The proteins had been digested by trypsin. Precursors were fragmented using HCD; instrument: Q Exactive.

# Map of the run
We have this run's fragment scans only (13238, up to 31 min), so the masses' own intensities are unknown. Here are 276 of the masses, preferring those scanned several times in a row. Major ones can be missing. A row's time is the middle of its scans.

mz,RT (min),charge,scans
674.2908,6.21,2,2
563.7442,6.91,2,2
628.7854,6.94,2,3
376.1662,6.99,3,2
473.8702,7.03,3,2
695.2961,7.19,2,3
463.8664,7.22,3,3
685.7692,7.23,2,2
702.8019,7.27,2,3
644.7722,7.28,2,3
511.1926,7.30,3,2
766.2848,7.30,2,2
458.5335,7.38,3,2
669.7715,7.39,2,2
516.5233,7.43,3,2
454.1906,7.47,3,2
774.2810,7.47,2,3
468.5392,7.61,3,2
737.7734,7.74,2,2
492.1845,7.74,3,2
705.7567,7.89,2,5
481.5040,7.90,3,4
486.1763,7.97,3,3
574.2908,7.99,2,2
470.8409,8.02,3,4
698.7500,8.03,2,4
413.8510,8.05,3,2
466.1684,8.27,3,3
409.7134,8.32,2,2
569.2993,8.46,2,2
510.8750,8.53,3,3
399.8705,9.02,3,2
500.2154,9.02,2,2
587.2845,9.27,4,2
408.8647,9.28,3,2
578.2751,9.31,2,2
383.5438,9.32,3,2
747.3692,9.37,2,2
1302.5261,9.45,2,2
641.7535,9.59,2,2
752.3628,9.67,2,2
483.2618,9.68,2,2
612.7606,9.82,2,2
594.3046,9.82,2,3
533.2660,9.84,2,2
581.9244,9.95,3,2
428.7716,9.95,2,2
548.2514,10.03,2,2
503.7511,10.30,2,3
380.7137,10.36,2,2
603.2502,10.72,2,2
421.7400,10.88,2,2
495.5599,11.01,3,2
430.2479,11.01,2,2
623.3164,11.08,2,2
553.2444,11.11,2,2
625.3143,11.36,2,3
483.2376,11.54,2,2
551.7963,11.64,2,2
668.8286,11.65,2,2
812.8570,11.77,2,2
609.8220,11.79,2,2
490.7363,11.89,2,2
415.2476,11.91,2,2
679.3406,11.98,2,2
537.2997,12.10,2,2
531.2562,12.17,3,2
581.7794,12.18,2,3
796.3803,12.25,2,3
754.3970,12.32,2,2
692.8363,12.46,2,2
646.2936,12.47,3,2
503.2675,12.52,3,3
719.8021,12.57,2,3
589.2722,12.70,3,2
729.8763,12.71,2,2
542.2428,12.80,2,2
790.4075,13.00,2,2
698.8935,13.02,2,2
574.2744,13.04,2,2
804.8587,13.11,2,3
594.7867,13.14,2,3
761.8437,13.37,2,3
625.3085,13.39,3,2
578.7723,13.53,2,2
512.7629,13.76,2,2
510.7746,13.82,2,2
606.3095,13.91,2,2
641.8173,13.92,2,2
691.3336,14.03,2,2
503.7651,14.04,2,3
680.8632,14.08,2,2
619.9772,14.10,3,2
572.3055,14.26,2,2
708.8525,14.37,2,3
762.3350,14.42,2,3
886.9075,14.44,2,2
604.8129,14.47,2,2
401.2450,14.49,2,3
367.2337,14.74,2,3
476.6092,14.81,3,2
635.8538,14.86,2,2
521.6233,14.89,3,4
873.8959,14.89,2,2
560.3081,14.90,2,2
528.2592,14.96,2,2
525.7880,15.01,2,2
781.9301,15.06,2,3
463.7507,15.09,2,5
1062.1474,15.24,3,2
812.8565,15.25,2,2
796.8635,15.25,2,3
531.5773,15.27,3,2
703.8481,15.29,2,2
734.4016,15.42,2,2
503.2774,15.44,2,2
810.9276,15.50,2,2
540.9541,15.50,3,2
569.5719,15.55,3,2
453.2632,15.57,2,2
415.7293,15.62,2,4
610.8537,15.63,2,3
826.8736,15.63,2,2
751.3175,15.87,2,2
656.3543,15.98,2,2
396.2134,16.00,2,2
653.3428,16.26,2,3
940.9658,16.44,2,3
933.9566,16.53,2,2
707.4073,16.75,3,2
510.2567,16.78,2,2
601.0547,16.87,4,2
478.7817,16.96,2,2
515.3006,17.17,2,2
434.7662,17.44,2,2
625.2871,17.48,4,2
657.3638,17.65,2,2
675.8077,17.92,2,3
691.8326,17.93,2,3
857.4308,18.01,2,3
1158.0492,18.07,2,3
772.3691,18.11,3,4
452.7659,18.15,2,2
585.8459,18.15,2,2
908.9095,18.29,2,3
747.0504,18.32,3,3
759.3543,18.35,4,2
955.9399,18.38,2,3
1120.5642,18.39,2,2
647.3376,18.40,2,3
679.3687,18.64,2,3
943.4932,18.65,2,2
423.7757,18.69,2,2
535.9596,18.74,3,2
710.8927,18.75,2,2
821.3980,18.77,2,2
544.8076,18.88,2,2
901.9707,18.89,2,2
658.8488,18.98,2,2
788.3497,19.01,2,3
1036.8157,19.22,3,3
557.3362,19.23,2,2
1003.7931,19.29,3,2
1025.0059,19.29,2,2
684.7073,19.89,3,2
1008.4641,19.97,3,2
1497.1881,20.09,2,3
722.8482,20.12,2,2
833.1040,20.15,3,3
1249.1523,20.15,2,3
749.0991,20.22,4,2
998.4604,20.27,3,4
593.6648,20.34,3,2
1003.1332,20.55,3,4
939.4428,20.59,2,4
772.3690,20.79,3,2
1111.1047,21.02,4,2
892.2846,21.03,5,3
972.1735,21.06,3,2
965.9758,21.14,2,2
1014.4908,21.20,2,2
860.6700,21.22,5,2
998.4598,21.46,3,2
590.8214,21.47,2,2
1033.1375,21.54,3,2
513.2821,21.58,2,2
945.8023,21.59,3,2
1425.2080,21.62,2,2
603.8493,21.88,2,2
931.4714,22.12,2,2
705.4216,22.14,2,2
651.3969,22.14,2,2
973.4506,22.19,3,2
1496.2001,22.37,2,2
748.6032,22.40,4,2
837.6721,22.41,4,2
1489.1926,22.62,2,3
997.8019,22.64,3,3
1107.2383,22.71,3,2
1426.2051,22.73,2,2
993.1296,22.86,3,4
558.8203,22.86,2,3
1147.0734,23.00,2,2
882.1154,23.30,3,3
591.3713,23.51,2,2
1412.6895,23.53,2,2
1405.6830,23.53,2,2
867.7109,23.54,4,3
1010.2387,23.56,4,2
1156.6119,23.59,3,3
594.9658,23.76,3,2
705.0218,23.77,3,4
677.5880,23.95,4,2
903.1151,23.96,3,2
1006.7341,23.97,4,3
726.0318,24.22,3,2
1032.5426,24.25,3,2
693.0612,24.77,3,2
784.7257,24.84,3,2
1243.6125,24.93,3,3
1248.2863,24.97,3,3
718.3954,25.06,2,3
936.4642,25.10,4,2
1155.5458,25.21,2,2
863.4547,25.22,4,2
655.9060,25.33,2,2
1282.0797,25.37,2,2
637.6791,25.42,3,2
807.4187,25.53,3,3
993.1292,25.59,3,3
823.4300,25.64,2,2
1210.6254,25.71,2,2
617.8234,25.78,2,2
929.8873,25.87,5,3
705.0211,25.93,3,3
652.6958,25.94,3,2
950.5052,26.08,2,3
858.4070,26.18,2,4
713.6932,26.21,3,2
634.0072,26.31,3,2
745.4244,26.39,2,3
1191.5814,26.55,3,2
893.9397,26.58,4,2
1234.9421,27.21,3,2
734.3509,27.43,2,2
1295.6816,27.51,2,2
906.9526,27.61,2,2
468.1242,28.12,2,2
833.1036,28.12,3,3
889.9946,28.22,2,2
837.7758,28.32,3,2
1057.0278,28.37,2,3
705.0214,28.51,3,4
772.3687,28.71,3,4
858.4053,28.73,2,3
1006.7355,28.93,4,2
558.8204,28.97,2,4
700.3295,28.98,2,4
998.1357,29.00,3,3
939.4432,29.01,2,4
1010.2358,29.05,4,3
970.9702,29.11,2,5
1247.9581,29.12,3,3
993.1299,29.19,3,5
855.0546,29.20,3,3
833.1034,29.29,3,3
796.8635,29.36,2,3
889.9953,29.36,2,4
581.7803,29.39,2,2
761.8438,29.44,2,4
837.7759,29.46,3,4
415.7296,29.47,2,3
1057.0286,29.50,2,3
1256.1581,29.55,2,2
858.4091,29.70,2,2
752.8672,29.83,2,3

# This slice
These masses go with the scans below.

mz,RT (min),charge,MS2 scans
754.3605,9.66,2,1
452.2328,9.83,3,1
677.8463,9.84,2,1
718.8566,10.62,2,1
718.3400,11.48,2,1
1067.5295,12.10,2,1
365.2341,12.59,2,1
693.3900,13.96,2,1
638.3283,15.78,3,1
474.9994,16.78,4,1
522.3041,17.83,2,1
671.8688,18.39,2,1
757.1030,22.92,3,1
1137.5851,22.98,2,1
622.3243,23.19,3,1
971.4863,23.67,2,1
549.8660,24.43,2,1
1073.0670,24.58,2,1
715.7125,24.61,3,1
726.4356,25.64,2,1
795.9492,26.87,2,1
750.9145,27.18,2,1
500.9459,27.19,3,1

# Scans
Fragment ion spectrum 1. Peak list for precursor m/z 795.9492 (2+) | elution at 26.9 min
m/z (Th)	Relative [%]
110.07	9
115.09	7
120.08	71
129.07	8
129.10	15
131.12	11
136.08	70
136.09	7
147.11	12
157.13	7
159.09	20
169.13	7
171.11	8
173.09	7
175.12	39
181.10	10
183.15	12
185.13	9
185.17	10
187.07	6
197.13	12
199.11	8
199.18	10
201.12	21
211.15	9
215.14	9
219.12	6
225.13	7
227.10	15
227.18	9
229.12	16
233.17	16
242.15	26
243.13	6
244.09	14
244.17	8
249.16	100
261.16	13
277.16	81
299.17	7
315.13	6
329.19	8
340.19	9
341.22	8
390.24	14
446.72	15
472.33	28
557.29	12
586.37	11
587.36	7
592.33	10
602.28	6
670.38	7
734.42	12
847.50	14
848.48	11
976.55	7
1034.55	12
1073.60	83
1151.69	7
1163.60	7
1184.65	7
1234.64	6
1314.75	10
Matched peaks:
120.08	Imm-F
136.08	Imm-Y
157.13	int(LA-CO)
175.12	y(1)
185.13	int(LA)
199.11	int(PE-CO)
199.18	int(IL-CO)
201.12	int(DI-CO)
215.14	int(EI-CO)
225.13	int(EI-H2O)
227.10	int(PE)
227.18	int(IL)
229.12	int(DI)
233.17	int(IF-CO)
242.15	int(LQ)
243.13	int(EI)
249.16	a(2)
261.16	int(IF)
277.16	b(2)
340.19	int(PEI)
390.24	b(3)
472.33	y(4)
592.33	y(10)-H2O++
602.28	int(PEIFD)
734.42	y(6)
847.50	y(7)
976.55	y(8)
1073.60	y(9)
1184.65	y(10)-NH3
1314.75	y(11)
Candidate: YILQPEIFDILAR, 99%

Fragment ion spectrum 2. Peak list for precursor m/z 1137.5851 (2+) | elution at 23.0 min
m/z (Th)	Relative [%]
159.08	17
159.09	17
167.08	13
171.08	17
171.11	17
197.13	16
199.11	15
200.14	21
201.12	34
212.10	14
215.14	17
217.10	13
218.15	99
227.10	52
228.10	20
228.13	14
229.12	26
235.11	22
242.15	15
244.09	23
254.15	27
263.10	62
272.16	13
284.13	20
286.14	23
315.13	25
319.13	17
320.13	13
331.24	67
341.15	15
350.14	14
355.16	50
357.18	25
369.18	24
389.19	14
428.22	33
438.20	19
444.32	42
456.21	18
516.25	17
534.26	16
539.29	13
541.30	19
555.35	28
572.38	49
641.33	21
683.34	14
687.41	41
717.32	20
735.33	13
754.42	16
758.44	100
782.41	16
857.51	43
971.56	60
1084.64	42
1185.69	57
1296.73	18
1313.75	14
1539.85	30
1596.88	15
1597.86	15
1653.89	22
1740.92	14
Matched peaks:
159.08	int(GT)
171.11	int(LG)
197.13	int(TL-H2O)
199.11	int(PE-CO)
200.14	y(2)-H2O
201.12	y(2)-NH3
212.10	int(GGP)
215.14	int(TL)
218.15	y(2)
227.10	int(PE)
228.13	int(LN)
229.12	int(DL)
235.11	a(2)
242.15	int(QL)
244.09	int(DQ)
254.15	int(LGT-H2O)
263.10	b(2)
272.16	int(LGT)
284.13	int(GPE)
286.14	int(DLG)
315.13	int(ADQ)
331.24	y(3)
341.15	int(GGPE)
355.16	int(PEQ)
357.18	int(DQL)
428.22	int(ADQL)
444.32	y(4)
456.21	int(PEQT)
516.25	b(5)-H2O
534.26	b(5)
555.35	y(5)-NH3
572.38	y(5)
683.34	int(PEQTLN)
687.41	y(6)
717.32	b(8)-H2O
735.33	b(8)
758.44	y(7)
857.51	y(8)
971.56	y(9)
1084.64	y(10)
1185.69	y(11)
1296.73	y(12)-NH3
1313.75	y(12)
1539.85	y(14)
1596.88	y(15)
1653.89	y(16)
1740.92	y(17)
Candidate: FDLGTSGGPEQTLNVADQLIAK, 99%

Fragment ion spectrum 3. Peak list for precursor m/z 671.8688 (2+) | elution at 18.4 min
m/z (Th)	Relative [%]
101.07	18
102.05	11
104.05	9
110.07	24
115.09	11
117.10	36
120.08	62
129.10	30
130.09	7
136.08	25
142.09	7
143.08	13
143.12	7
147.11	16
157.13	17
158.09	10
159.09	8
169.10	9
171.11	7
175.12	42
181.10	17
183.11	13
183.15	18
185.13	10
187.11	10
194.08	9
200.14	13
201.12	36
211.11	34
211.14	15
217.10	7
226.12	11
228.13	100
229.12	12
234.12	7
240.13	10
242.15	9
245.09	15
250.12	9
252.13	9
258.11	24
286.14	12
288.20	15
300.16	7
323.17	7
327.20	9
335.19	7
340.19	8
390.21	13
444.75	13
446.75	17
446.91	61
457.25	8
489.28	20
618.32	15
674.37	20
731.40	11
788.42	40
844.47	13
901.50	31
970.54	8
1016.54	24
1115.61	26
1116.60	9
Matched peaks:
101.07	Imm-Q
102.05	Imm-E
158.09	y(1)-NH3
175.12	y(1)
200.14	a(2)
211.11	b(2)-NH3
228.13	b(2)
286.14	int(DLG)
300.16	int(GLE)
327.20	b(3)
390.21	y(4)
489.28	y(5)
618.32	y(6)
731.40	y(7)
788.42	y(8)
901.50	y(9)
1016.54	y(10)
1115.61	y(11)
Candidate: VQVDLGLEVGASR, 99%

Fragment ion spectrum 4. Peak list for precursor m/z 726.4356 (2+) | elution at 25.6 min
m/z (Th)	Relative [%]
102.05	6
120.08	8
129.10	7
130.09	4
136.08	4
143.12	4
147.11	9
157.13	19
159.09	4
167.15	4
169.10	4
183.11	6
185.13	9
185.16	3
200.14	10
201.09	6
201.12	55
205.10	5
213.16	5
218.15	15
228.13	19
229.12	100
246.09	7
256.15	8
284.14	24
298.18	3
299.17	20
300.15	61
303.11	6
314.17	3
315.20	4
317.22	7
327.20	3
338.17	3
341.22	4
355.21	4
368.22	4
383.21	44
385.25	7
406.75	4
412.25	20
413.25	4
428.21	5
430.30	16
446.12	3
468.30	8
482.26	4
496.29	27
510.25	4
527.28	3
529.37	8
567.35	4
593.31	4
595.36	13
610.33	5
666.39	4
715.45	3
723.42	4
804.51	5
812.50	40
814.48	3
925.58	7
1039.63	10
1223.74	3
Matched peaks:
102.05	Imm-E
129.10	y(1)-H2O
130.09	y(1)-NH3
147.11	y(1)
157.13	int(AI-CO)
159.09	Imm-W
185.13	int(AI)
185.16	int(VL-CO)
200.14	y(2)-H2O
201.09	int(EA)
201.12	a(2)
213.16	int(VL)
218.15	y(2)
228.13	int(IN)
229.12	b(2)
256.15	int(PW-CO)
284.14	int(PW)
299.17	int(AIN)
300.15	b(3)
314.17	int(EAI)
317.22	y(3)
341.22	int(INL)
383.21	int(PWV)
406.75	y(7)++
412.25	int(AINL)
428.21	int(EAIN)
430.30	y(4)
496.29	int(LPWV)
510.25	b(5)-NH3
527.28	b(5)
529.37	y(5)
595.36	int(PWVLV)
666.39	int(PWVLVA)
715.45	y(6)
812.50	y(7)
925.58	y(8)
1039.63	y(9)
1223.74	y(11)
Candidate: VEAINLPWVLVAK, 99%

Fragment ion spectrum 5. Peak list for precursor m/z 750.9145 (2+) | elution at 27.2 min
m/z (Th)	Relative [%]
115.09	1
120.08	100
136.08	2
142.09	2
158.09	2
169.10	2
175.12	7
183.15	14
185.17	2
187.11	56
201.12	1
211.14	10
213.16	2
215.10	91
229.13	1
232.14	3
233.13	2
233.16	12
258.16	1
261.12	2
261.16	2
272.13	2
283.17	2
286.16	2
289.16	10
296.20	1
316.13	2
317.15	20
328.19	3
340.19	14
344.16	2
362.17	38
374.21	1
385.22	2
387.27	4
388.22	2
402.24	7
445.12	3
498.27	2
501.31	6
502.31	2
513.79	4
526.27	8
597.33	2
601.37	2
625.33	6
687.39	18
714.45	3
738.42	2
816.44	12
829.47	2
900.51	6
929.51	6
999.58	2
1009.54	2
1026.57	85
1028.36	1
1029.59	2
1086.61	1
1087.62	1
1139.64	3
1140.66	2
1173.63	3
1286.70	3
Matched peaks:
120.08	Imm-F
158.09	y(1)-NH3
175.12	y(1)
183.15	int(IP-CO)
185.17	int(VI-CO)
187.11	a(2)
211.14	int(IP)
213.16	int(VI)
215.10	b(2)
232.14	y(2)
233.16	int(FI-CO)
258.16	int(WV-CO)
261.16	int(FI)
272.13	y(3)-NH3
286.16	int(WV)
289.16	y(3)
316.13	int(EW)
340.19	int(PLE)
344.16	b(3)-H2O
362.17	b(3)
385.22	y(4)-NH3
402.24	y(4)
501.31	y(5)
513.79	y(9)++
526.27	int(PLEW)
625.33	int(PLEWV)
687.39	y(6)
738.42	int(PLEWVI)
816.44	y(7)
1009.54	y(9)-NH3
1026.57	y(9)
Candidate: DVFIPLEWVIGGR, 99%

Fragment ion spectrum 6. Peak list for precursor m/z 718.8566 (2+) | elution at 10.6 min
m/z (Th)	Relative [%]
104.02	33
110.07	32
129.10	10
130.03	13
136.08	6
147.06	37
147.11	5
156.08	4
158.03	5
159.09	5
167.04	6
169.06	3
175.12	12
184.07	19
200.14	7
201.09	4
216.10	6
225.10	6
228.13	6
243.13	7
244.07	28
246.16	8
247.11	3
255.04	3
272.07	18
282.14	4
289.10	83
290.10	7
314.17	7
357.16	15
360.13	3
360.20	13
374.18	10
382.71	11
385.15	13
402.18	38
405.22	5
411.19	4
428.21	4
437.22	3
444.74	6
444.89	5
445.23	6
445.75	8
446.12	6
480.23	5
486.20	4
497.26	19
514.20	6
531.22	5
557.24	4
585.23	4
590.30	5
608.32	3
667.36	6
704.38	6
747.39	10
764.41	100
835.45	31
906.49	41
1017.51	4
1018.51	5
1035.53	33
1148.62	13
Matched peaks:
110.07	Imm-H
147.06	a(1)
175.12	y(1)
200.14	int(NI-CO)
201.09	int(EA)
228.13	int(NI)
243.13	int(IE)
272.07	b(2)-NH3
289.10	b(2)
314.17	int(IEA)
360.20	y(3)
374.18	a(3)
382.71	y(7)++
385.15	b(3)-NH3
402.18	b(3)
405.22	int(PGIH)
445.23	y(9)-NH3++
480.23	y(4)-NH3
497.26	y(4)
514.20	b(4)-NH3
531.22	b(4)
585.23	b(5)-NH3
590.30	int(PGIHGQ)
667.36	y(6)
747.39	y(7)-NH3
764.41	y(7)
835.45	y(8)
906.49	y(9)
1017.51	y(10)-H2O
1018.51	y(10)-NH3
1035.53	y(10)
1148.62	y(11)
Candidate: C[Propionamide]NIEAAPGIHGQR, 75%

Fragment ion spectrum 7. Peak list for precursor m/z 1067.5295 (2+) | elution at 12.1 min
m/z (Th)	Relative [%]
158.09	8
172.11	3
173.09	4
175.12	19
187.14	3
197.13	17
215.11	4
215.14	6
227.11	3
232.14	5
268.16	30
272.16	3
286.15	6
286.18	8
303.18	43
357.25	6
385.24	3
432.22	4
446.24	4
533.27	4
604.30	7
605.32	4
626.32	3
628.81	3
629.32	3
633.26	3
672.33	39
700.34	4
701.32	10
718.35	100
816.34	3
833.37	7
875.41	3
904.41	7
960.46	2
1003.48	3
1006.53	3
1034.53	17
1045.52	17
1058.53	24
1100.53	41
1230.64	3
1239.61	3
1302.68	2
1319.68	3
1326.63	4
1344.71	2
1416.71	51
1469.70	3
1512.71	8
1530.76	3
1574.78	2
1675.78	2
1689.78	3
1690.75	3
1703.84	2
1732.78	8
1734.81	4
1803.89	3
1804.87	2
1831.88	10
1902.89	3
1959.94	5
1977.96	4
Matched peaks:
158.09	y(1)-NH3
173.09	int(TA)
175.12	y(1)
187.14	a(2)
197.13	b(2)-H2O
215.11	y(2)-NH3
215.14	b(2)
232.14	y(2)
268.16	b(3)-H2O
272.16	int(TAV)
286.15	y(3)-NH3
286.18	b(3)
303.18	y(3)
357.25	a(4)
385.24	b(4)
432.22	y(4)
533.27	y(5)
604.30	y(6)
628.81	y(12)++
629.32	y(12)++ isotope
672.33	y(13)++
700.34	y(7)-H2O
701.32	y(7)-NH3
718.35	y(7)
816.34	y(8)-NH3
833.37	y(8)
875.41	y(17)++
904.41	y(9)
960.46	y(19)++
1003.48	y(10)
1006.53	a(10)
1034.53	b(10)
1058.53	precursor-H2O++
1100.53	y(11)
1230.64	b(12)
1239.61	y(12)-NH3
1326.63	y(13)-NH3
1416.71	b(14)
1512.71	y(15)-NH3
1530.76	b(15)
1732.78	y(17)-NH3
1803.89	a(18)
1831.88	b(18)
1959.94	b(20)
Candidate: ITAVGYGESRPVADNATEAGR, 99%

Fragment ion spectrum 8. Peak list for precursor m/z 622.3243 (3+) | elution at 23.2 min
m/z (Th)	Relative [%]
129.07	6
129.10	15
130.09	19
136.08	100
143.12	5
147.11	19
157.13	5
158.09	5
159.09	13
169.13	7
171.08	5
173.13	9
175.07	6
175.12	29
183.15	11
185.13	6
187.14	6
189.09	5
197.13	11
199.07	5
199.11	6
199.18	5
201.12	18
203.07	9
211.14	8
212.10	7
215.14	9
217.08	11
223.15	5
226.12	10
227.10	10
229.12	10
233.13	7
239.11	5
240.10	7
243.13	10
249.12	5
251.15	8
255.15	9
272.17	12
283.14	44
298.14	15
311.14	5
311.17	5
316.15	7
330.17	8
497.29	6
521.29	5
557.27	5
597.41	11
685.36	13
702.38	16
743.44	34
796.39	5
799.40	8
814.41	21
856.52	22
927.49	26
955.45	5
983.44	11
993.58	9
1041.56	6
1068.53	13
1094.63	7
Matched peaks:
136.08	Imm-Y
158.09	y(1)-NH3
175.12	y(1)
255.15	y(2)-NH3
272.17	y(2)
283.14	a(2)
311.14	b(2)
330.17	int(TDI)
497.29	y(9)++
743.44	y(7)
856.52	y(8)
993.58	y(9)
1094.63	y(10)
Candidate: YFTDIMTHLGTSIIPR, 90%

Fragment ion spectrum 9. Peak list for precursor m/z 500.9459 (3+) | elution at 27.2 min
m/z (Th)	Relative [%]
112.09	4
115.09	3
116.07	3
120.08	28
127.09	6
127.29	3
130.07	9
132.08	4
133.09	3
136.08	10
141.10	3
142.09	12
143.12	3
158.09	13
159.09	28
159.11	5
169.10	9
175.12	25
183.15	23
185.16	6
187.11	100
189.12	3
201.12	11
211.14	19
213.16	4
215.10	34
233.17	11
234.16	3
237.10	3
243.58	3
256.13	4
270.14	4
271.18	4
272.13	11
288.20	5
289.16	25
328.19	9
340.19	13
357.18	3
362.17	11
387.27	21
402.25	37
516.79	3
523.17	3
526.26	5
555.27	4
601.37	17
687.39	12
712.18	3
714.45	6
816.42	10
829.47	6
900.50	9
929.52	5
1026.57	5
The same neutral mass as scan 5, at another charge and at about the same time. Shared peaks include scan 5's b(2), b(3), y(1), y(3), y(4), y(6), y(7) and y(9).
Matched peaks:
112.09	Imm-R-NH3
120.08	Imm-F
158.09	y(1)-NH3
159.09	Imm-W
175.12	y(1)
183.15	int(IP-CO)
185.16	int(VI-CO)
187.11	a(2)
211.14	int(IP)
213.16	int(VI)
215.10	b(2)
272.13	y(3)-NH3
289.16	y(3)
340.19	int(PLE)
362.17	b(3)
402.25	y(4)
526.26	int(PLEW)
687.39	y(6)
816.42	y(7)
929.52	y(8)
1026.57	y(9)
Candidate: DVFIPLEWVIGGR, 99%

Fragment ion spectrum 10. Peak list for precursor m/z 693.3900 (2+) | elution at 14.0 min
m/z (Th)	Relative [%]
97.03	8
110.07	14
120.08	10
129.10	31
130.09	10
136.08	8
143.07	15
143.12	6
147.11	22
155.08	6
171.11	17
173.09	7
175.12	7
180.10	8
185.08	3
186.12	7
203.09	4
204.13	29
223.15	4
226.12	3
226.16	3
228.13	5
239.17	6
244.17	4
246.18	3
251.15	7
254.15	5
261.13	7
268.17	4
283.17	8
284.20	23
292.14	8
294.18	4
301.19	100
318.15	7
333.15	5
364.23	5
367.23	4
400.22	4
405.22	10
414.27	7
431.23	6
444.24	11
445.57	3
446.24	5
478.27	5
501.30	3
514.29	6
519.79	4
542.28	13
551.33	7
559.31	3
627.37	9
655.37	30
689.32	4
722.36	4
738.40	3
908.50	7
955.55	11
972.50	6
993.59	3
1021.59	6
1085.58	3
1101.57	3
Matched peaks:
110.07	Imm-H
129.10	y(1)-H2O
130.09	y(1)-NH3
143.12	a(2)
147.11	y(1)
155.08	int(PG)
171.11	b(2)
186.12	y(2)-H2O
204.13	y(2)
223.15	int(HI-CO)
251.15	int(HI)
261.13	int(IM[Oxidation])
268.17	int(LPG)
283.17	y(3)-H2O
284.20	b(3)
292.14	int(PGH)
301.19	y(3)
318.15	int(GIM[Oxidation])
364.23	int(IHL)
367.23	b(4)-CH4SO
405.22	int(PGHI)
414.27	y(4)
431.23	b(4)
478.27	y(9)++
542.28	int(PGHIH)
551.33	y(5)
655.37	int(PGHIHL)
722.36	b(7)
908.50	b(9)-CH4SO
955.55	y(9)
972.50	b(9)
1021.59	b(10)-CH4SO
1085.58	b(10)
Candidate: IGIM[Oxidation]PGHIHLPGK, 99%

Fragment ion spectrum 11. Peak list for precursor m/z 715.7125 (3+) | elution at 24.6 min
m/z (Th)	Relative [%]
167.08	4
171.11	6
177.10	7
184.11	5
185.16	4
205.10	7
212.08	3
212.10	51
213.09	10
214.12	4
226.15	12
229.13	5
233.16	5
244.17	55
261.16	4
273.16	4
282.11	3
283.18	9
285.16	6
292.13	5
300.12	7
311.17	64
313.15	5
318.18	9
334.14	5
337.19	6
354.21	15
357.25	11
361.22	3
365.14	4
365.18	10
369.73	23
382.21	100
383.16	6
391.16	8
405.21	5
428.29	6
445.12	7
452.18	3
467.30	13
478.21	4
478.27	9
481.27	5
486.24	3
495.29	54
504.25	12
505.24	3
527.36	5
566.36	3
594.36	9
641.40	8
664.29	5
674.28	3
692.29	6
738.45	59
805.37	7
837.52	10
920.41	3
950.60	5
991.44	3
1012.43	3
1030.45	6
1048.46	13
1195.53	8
Matched peaks:
171.11	b(2)
226.15	y(2)-H2O
244.17	y(2)
282.11	int(PDS-H2O)
285.16	int(NVA)
292.13	int(SGF)
300.12	int(PDS)
311.17	int(VPN)
318.18	b(3)
334.14	int(FAD)
357.25	y(3)
361.22	y(7)-NH3++
369.73	y(7)++
382.21	int(PNVA)
391.16	int(GFAD)
405.21	int(SGFL)
428.29	y(4)
467.30	y(9)-NH3++
486.24	b(5)-H2O
495.29	int(PNVAI)
504.25	b(5)
527.36	y(5)
641.40	y(6)
738.45	y(7)
837.52	y(8)
950.60	y(9)
991.44	b(10)
1030.45	b(11)-H2O
1048.46	b(11)
1195.53	b(12)
Candidate: IGFADPDSTSGFLVPNVAIPK, 99%

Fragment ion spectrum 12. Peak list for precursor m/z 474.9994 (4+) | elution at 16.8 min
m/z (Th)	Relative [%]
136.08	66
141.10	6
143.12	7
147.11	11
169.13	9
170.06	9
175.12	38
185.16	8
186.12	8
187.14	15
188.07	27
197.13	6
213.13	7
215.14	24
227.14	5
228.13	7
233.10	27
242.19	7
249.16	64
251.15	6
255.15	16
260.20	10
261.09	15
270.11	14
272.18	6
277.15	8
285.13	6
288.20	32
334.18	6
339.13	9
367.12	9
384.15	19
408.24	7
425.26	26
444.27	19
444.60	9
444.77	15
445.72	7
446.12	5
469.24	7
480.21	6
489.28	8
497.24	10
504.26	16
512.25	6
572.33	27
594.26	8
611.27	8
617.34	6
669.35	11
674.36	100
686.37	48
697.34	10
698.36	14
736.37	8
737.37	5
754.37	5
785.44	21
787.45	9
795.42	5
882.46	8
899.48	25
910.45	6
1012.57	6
Matched peaks:
175.12	y(1)
213.13	y(3)++
233.10	a(2)
261.09	b(2)
270.11	int(PGD)
288.20	y(2)
384.15	int(PGDN)
408.24	y(3)-NH3
425.26	y(3)
497.24	int(PGDNL)
572.33	y(4)
669.35	y(5)-NH3
686.37	y(5)
698.36	y(12)++
785.44	y(6)
882.46	y(7)-NH3
899.48	y(7)
1012.57	y(8)
Candidate: MELKPGDNLNVNFHLR, 99%

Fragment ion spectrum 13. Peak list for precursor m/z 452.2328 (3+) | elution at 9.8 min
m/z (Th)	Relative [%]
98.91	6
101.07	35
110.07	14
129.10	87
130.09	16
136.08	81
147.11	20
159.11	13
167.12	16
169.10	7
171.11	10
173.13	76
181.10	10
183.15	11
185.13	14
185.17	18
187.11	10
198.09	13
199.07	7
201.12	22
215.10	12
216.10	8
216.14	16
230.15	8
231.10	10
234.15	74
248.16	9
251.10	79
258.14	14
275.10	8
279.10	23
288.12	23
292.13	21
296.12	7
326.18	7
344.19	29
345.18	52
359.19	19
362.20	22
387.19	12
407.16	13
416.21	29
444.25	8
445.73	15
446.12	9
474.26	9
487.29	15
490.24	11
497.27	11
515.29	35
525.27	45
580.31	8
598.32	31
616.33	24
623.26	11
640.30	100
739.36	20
Matched peaks:
101.07	Imm-Q
129.10	y(1)-H2O
130.09	y(1)-NH3
136.08	Imm-Y
147.11	y(1)
173.13	int(VT-CO)
187.11	int(VD-CO)
198.09	int(QS-H2O)
201.12	int(VT)
215.10	int(VD)
216.10	int(QS)
216.14	y(2)-H2O
230.15	b(2)
231.10	int(TE)
234.15	y(2)
251.10	int(DY-CO)
258.14	b(5)++
279.10	int(DY)
288.12	int(TEG)
292.13	int(YQ)
344.19	y(3)-H2O
345.18	y(3)-NH3
359.19	b(3)
362.20	y(3)
387.19	int(TEGV)
407.16	int(DYQ)
416.21	b(4)
487.29	a(5)
490.24	y(9)-NH3++
497.27	b(5)-H2O
515.29	b(5)
525.27	y(4)
598.32	b(6)-H2O
616.33	b(6)
623.26	y(5)-NH3
640.30	y(5)
739.36	y(6)
Candidate: KTEGVTVDYQSK, 99%

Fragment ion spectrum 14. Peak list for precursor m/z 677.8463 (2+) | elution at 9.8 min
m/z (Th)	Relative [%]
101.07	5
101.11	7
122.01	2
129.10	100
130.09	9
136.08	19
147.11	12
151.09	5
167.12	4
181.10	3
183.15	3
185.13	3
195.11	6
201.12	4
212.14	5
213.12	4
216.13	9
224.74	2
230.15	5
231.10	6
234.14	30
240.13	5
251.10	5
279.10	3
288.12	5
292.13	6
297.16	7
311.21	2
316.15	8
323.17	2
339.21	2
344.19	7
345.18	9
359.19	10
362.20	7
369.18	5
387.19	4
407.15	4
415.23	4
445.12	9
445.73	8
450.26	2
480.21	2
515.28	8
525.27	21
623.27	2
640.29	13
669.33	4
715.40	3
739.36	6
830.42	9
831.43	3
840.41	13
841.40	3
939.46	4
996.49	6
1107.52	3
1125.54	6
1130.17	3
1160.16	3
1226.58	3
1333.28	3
The same neutral mass as scan 13, at another charge and at about the same time. Shared peaks include scan 13's b(3), b(5), y(1), y(2), y(3), y(4), y(5) and y(6).
Matched peaks:
101.07	Imm-Q
101.11	a(1)
129.10	y(1)-H2O
130.09	y(1)-NH3
136.08	Imm-Y
147.11	y(1)
201.12	int(VT)
212.14	b(2)-H2O
213.12	b(2)-NH3
216.13	y(2)-H2O
230.15	b(2)
231.10	int(TE)
234.14	y(2)
251.10	int(DY-CO)
279.10	int(DY)
288.12	int(TEG)
292.13	int(YQ)
316.15	int(TVD)
344.19	y(3)-H2O
345.18	y(3)-NH3
359.19	b(3)
362.20	y(3)
387.19	int(TEGV)
407.15	int(DYQ)
515.28	b(5)
525.27	y(4)
623.27	y(5)-NH3
640.29	y(5)
669.33	precursor-NH3++
715.40	b(7)
739.36	y(6)
830.42	b(8)
840.41	y(7)
939.46	y(8)
996.49	y(9)
1107.52	y(10)-H2O
1125.54	y(10)
1226.58	y(11)
Candidate: KTEGVTVDYQSK, 99%

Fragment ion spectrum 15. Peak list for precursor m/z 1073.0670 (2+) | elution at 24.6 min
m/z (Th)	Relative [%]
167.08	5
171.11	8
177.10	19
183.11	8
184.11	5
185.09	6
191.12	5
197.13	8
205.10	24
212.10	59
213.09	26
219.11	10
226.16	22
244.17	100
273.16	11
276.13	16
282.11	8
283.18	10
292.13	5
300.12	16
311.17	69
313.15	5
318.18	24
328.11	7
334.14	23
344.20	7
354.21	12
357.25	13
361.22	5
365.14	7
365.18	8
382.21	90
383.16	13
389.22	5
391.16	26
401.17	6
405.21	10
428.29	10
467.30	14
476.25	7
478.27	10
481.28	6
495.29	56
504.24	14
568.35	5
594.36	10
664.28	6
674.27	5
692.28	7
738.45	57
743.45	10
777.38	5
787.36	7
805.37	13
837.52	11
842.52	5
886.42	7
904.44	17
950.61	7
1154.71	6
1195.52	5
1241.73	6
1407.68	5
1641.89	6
The same neutral mass as scan 11, at another charge and at about the same time. Shared peaks include scan 11's b(3), b(12), y(2), y(3), y(4), y(7), y(8) and y(9).
Matched peaks:
171.11	b(2)
226.16	y(2)-H2O
244.17	y(2)
276.13	int(GFA)
282.11	int(PDS-H2O)
292.13	int(SGF)
300.12	int(PDS)
311.17	int(VPN)
318.18	b(3)
328.11	int(DPD)
334.14	int(FAD)
357.25	y(3)
361.22	a(4)
382.21	int(PNVA)
389.22	b(4)
391.16	int(GFAD)
401.17	int(PDST)
405.21	int(SGFL)
428.29	y(4)
495.29	int(PNVAI)
738.45	y(7)
837.52	y(8)
950.61	y(9)
1154.71	y(11)
1195.52	b(12)
1241.73	y(12)
1407.68	b(14)
1641.89	y(16)
Candidate: IGFADPDSTSGFLVPNVAIPK, 99%

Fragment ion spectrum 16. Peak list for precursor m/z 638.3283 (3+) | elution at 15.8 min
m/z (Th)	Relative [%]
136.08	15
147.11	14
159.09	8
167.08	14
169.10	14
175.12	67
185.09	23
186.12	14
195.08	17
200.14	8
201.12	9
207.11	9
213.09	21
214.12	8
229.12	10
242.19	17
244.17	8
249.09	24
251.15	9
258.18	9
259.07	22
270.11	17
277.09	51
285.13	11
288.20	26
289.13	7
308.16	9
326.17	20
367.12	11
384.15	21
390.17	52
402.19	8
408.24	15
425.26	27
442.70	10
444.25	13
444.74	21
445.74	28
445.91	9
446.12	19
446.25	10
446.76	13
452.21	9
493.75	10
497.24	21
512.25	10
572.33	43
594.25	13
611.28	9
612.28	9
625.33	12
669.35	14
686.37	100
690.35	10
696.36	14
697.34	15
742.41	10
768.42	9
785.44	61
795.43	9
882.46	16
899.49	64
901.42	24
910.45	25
Compared with scan 12, this peptide measures about 15.99 Da heavier. Shared peaks include that scan's y(1), y(2), y(3), y(4), y(5), y(6) and y(7). Moved by the same mass: that scan's b(2) to 277.09.
Matched peaks:
175.12	y(1)
186.12	int(NV-CO)
213.09	b(2)-CH4SO
214.12	int(NV)
242.19	int(LK)
249.09	a(2)
251.15	int(HL)
259.07	b(2)-H2O
270.11	int(PGD)
277.09	b(2)
285.13	int(FH)
288.20	y(2)
308.16	b(5)++
326.17	b(3)-CH4SO
384.15	int(PGDN)
390.17	b(3)
408.24	y(3)-NH3
425.26	y(3)
442.70	b(8)-NH3++
497.24	int(PGDNL)
572.33	y(4)
611.28	int(PGDNLN)
669.35	y(5)-NH3
686.37	y(5)
768.42	y(6)-NH3
785.44	y(6)
882.46	y(7)-NH3
899.49	y(7)
901.42	b(8)
Candidate: M[Oxidation]ELKPGDNLNVNFHLR, 99%

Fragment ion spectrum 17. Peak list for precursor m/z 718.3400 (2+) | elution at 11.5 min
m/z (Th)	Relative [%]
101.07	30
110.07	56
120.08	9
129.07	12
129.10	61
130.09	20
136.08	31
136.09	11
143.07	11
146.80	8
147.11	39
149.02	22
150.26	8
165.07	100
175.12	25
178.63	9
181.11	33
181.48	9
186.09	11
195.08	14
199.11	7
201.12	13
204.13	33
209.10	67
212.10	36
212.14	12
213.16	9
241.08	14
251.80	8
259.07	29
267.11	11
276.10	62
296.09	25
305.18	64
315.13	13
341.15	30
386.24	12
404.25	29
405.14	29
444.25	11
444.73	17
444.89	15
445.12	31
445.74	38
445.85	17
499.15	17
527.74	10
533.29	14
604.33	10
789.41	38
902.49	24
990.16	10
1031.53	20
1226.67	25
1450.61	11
Matched peaks:
101.07	Imm-Q
129.10	y(1)-H2O
130.09	y(1)-NH3
147.11	y(1)
204.13	y(2)
212.10	b(2)-CH4SO
259.07	b(2)-NH3
276.10	b(2)
305.18	y(3)
315.13	int(NAE)
341.15	b(3)-CH4SO
386.24	y(4)-H2O
404.25	y(4)
405.14	b(3)
533.29	y(5)
604.33	y(6)
789.41	y(8)
902.49	y(9)
1031.53	y(10)
Candidate: M[Oxidation]QEELANAEVTGK, 99%

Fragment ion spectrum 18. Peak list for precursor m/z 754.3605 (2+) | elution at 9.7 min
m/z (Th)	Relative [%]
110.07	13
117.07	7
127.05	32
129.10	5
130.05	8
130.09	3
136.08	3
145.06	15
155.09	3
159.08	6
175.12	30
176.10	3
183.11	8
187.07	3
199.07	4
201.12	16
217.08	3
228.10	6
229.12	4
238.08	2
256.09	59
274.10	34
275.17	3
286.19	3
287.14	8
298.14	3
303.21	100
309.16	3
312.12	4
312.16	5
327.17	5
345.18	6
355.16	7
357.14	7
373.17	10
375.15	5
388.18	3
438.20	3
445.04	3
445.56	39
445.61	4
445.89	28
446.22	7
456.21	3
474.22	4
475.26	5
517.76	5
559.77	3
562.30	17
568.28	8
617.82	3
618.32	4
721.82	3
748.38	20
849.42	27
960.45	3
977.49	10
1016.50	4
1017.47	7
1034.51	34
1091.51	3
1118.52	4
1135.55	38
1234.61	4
Matched peaks:
117.07	a(2)
127.05	b(2)-H2O
145.06	b(2)
159.08	int(TG)
175.12	y(1)
183.11	int(VT-H2O)
199.07	int(SE-H2O)
201.12	int(VT)
217.08	int(SE)
229.12	int(EV)
256.09	b(3)-H2O
274.10	b(3)
286.19	y(2)-NH3
287.14	int(TGQ)
303.21	y(2)
345.18	a(4)
355.16	b(4)-H2O
373.17	b(4)
388.18	int(TGQT)
446.22	a(5)
456.21	b(5)-H2O
474.22	b(5)
475.26	y(4)
517.76	y(9)++
559.77	y(10)-NH3++
562.30	y(5)
568.28	y(10)++
617.82	y(11)++
618.32	y(11)++ isotope
748.38	y(6)
849.42	y(7)
960.45	y(8)-NH3
977.49	y(8)
1016.50	y(9)-H2O
1017.47	y(9)-NH3
1034.51	y(9)
1118.52	y(10)-NH3
1135.55	y(10)
Candidate: GSEVTGQTWSGDKR, 99%

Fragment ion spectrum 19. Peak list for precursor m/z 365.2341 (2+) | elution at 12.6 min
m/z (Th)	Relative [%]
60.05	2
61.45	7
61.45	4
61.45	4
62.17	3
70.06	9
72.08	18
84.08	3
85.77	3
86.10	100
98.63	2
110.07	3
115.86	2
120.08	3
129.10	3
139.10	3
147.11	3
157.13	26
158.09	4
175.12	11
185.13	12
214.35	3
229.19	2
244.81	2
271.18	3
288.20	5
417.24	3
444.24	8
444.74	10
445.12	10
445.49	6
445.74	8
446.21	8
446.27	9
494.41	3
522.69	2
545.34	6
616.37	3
Matched peaks:
72.08	Imm-V
86.10	Imm-L/I
157.13	a(2)
158.09	y(1)-NH3
175.12	y(1)
185.13	b(2)
271.18	y(2)-NH3
288.20	y(2)
446.27	y(4)
545.34	y(5)
616.37	y(6)
Candidate: IAVSAIR, 95%

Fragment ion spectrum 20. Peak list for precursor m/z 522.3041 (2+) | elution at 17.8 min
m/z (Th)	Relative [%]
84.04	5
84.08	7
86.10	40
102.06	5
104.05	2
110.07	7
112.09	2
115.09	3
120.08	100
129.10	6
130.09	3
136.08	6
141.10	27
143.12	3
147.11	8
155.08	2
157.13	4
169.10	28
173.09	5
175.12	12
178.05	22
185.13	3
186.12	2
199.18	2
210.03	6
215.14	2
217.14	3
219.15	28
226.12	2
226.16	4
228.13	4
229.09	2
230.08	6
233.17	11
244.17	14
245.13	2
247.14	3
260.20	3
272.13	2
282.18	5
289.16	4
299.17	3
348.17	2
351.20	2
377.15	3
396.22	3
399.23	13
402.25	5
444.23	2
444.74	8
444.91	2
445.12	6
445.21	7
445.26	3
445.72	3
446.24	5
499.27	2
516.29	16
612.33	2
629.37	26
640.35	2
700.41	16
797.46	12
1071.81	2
Matched peaks:
86.10	Imm-L/I
112.09	Imm-R-NH3
120.08	Imm-F
141.10	int(PA-CO)
157.13	int(AI-CO)
169.10	int(PA)
175.12	y(1)
185.13	int(AI)
217.14	int(FP-CO)
219.15	a(2)
228.13	int(IN)
245.13	int(FP)
247.14	b(2)
272.13	y(2)-NH3
282.18	int(PAI)
289.16	y(2)
299.17	int(AIN)
396.22	int(PAIN)
399.23	y(7)++
402.25	y(3)
499.27	y(4)-NH3
516.29	y(4)
629.37	y(5)
700.41	y(6)
797.46	y(7)
Candidate: VFPAININR, 99%

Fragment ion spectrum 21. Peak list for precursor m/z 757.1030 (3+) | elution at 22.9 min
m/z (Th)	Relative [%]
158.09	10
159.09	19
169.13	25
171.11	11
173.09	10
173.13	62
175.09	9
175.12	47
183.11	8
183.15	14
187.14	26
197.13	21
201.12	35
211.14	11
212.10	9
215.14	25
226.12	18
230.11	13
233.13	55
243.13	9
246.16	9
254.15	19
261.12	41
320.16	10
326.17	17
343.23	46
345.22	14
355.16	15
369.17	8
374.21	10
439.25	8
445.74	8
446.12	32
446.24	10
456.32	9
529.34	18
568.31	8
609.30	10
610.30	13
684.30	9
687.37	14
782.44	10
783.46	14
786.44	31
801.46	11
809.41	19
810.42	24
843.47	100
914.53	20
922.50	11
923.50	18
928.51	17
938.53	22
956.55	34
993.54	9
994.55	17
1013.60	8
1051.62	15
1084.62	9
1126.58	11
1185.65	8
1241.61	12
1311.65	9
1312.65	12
Matched peaks:
158.09	y(1)-NH3
175.12	y(1)
211.14	b(2)-NH3
246.16	y(2)
326.17	int(PVE)
529.34	y(5)
687.37	int(PVETFL)
786.44	y(8)
801.46	b(7)
843.47	y(9)
914.53	b(8)
923.50	y(18)++
938.53	y(10)-H2O
956.55	y(10)
1013.60	b(9)
1084.62	b(10)
1185.65	y(12)
Candidate: KVPVETFLVATQIGGAEALVAR, 99%

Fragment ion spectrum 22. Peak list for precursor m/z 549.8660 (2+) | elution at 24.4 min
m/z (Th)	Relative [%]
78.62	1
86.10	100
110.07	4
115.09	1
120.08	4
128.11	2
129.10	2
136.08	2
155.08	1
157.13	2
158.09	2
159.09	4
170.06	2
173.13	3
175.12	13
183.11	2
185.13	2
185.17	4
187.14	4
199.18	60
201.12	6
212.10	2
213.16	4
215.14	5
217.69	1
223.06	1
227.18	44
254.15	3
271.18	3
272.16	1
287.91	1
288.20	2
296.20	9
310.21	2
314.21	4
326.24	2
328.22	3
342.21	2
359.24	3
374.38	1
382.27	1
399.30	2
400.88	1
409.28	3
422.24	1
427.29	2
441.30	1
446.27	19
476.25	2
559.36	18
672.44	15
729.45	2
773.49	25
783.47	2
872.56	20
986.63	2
Matched peaks:
86.10	Imm-L/I
157.13	int(AL-CO)
158.09	y(1)-NH3
173.13	int(VT-CO)
175.12	y(1)
183.11	int(VT-H2O)
185.13	int(AL)
185.17	int(LV-CO)
187.14	int(TL-CO)
199.18	a(2)
201.12	int(VT)
213.16	int(LV)
215.14	int(TL)
227.18	b(2)
254.15	int(LSA-H2O)
271.18	y(2)-NH3
272.16	int(LSA)
288.20	y(2)
296.20	int(LVT-H2O)
310.21	int(TLL-H2O)
314.21	int(LVT)
326.24	b(3)
328.22	int(TLL)
342.21	y(3)-NH3
359.24	y(3)
399.30	a(4)
409.28	b(4)-H2O
427.29	b(4)
446.27	y(4)
559.36	y(5)
672.44	y(6)
773.49	y(7)
872.56	y(8)
Candidate: ILVTLLSALR, 99%

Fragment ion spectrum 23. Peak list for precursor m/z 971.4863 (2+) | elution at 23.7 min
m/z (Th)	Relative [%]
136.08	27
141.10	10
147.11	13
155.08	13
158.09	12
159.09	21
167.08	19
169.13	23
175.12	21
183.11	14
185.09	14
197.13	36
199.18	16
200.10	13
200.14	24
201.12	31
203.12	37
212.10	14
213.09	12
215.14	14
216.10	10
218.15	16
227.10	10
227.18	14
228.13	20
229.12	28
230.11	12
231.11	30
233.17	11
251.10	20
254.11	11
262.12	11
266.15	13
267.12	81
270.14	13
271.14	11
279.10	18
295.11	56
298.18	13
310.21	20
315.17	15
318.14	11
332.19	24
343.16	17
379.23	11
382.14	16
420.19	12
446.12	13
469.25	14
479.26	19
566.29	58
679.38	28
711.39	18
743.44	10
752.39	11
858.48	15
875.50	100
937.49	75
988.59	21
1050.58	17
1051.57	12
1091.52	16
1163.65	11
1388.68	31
Matched peaks:
147.11	y(1)
200.14	y(2)-H2O
201.12	y(2)-NH3
218.15	y(2)
231.11	b(2)-CH4SO
267.12	a(2)
295.11	b(2)
310.21	int(LPV)
315.17	y(3)-NH3
318.14	b(3)-CH4SO
332.19	y(3)
382.14	b(3)
420.19	int(SFNA)
479.26	y(4)
566.29	y(5)
679.38	y(6)
858.48	y(8)-NH3
875.50	y(8)
988.59	y(9)
Candidate: M[Oxidation]FSNTEDLLPVISFNAK, 99%

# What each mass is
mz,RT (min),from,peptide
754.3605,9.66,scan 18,GSEVTGQTWSGDKR
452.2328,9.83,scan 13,KTEGVTVDYQSK
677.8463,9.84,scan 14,KTEGVTVDYQSK
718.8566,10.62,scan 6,C[Propionamide]NIEAAPGIHGQR (uncertain)
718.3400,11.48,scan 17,M[Oxidation]QEELANAEVTGK
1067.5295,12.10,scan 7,ITAVGYGESRPVADNATEAGR
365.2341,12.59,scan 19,IAVSAIR
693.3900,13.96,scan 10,IGIM[Oxidation]PGHIHLPGK
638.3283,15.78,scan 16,M[Oxidation]ELKPGDNLNVNFHLR
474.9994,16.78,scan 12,MELKPGDNLNVNFHLR
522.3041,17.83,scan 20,VFPAININR
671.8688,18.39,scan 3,VQVDLGLEVGASR
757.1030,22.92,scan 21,KVPVETFLVATQIGGAEALVAR
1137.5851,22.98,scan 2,FDLGTSGGPEQTLNVADQLIAK
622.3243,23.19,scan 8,YFTDIMTHLGTSIIPR
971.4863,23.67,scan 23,M[Oxidation]FSNTEDLLPVISFNAK
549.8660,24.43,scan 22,ILVTLLSALR
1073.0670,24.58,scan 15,IGFADPDSTSGFLVPNVAIPK
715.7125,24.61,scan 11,IGFADPDSTSGFLVPNVAIPK
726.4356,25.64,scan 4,VEAINLPWVLVAK
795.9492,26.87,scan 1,YILQPEIFDILAR
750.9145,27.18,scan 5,DVFIPLEWVIGGR
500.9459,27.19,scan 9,DVFIPLEWVIGGR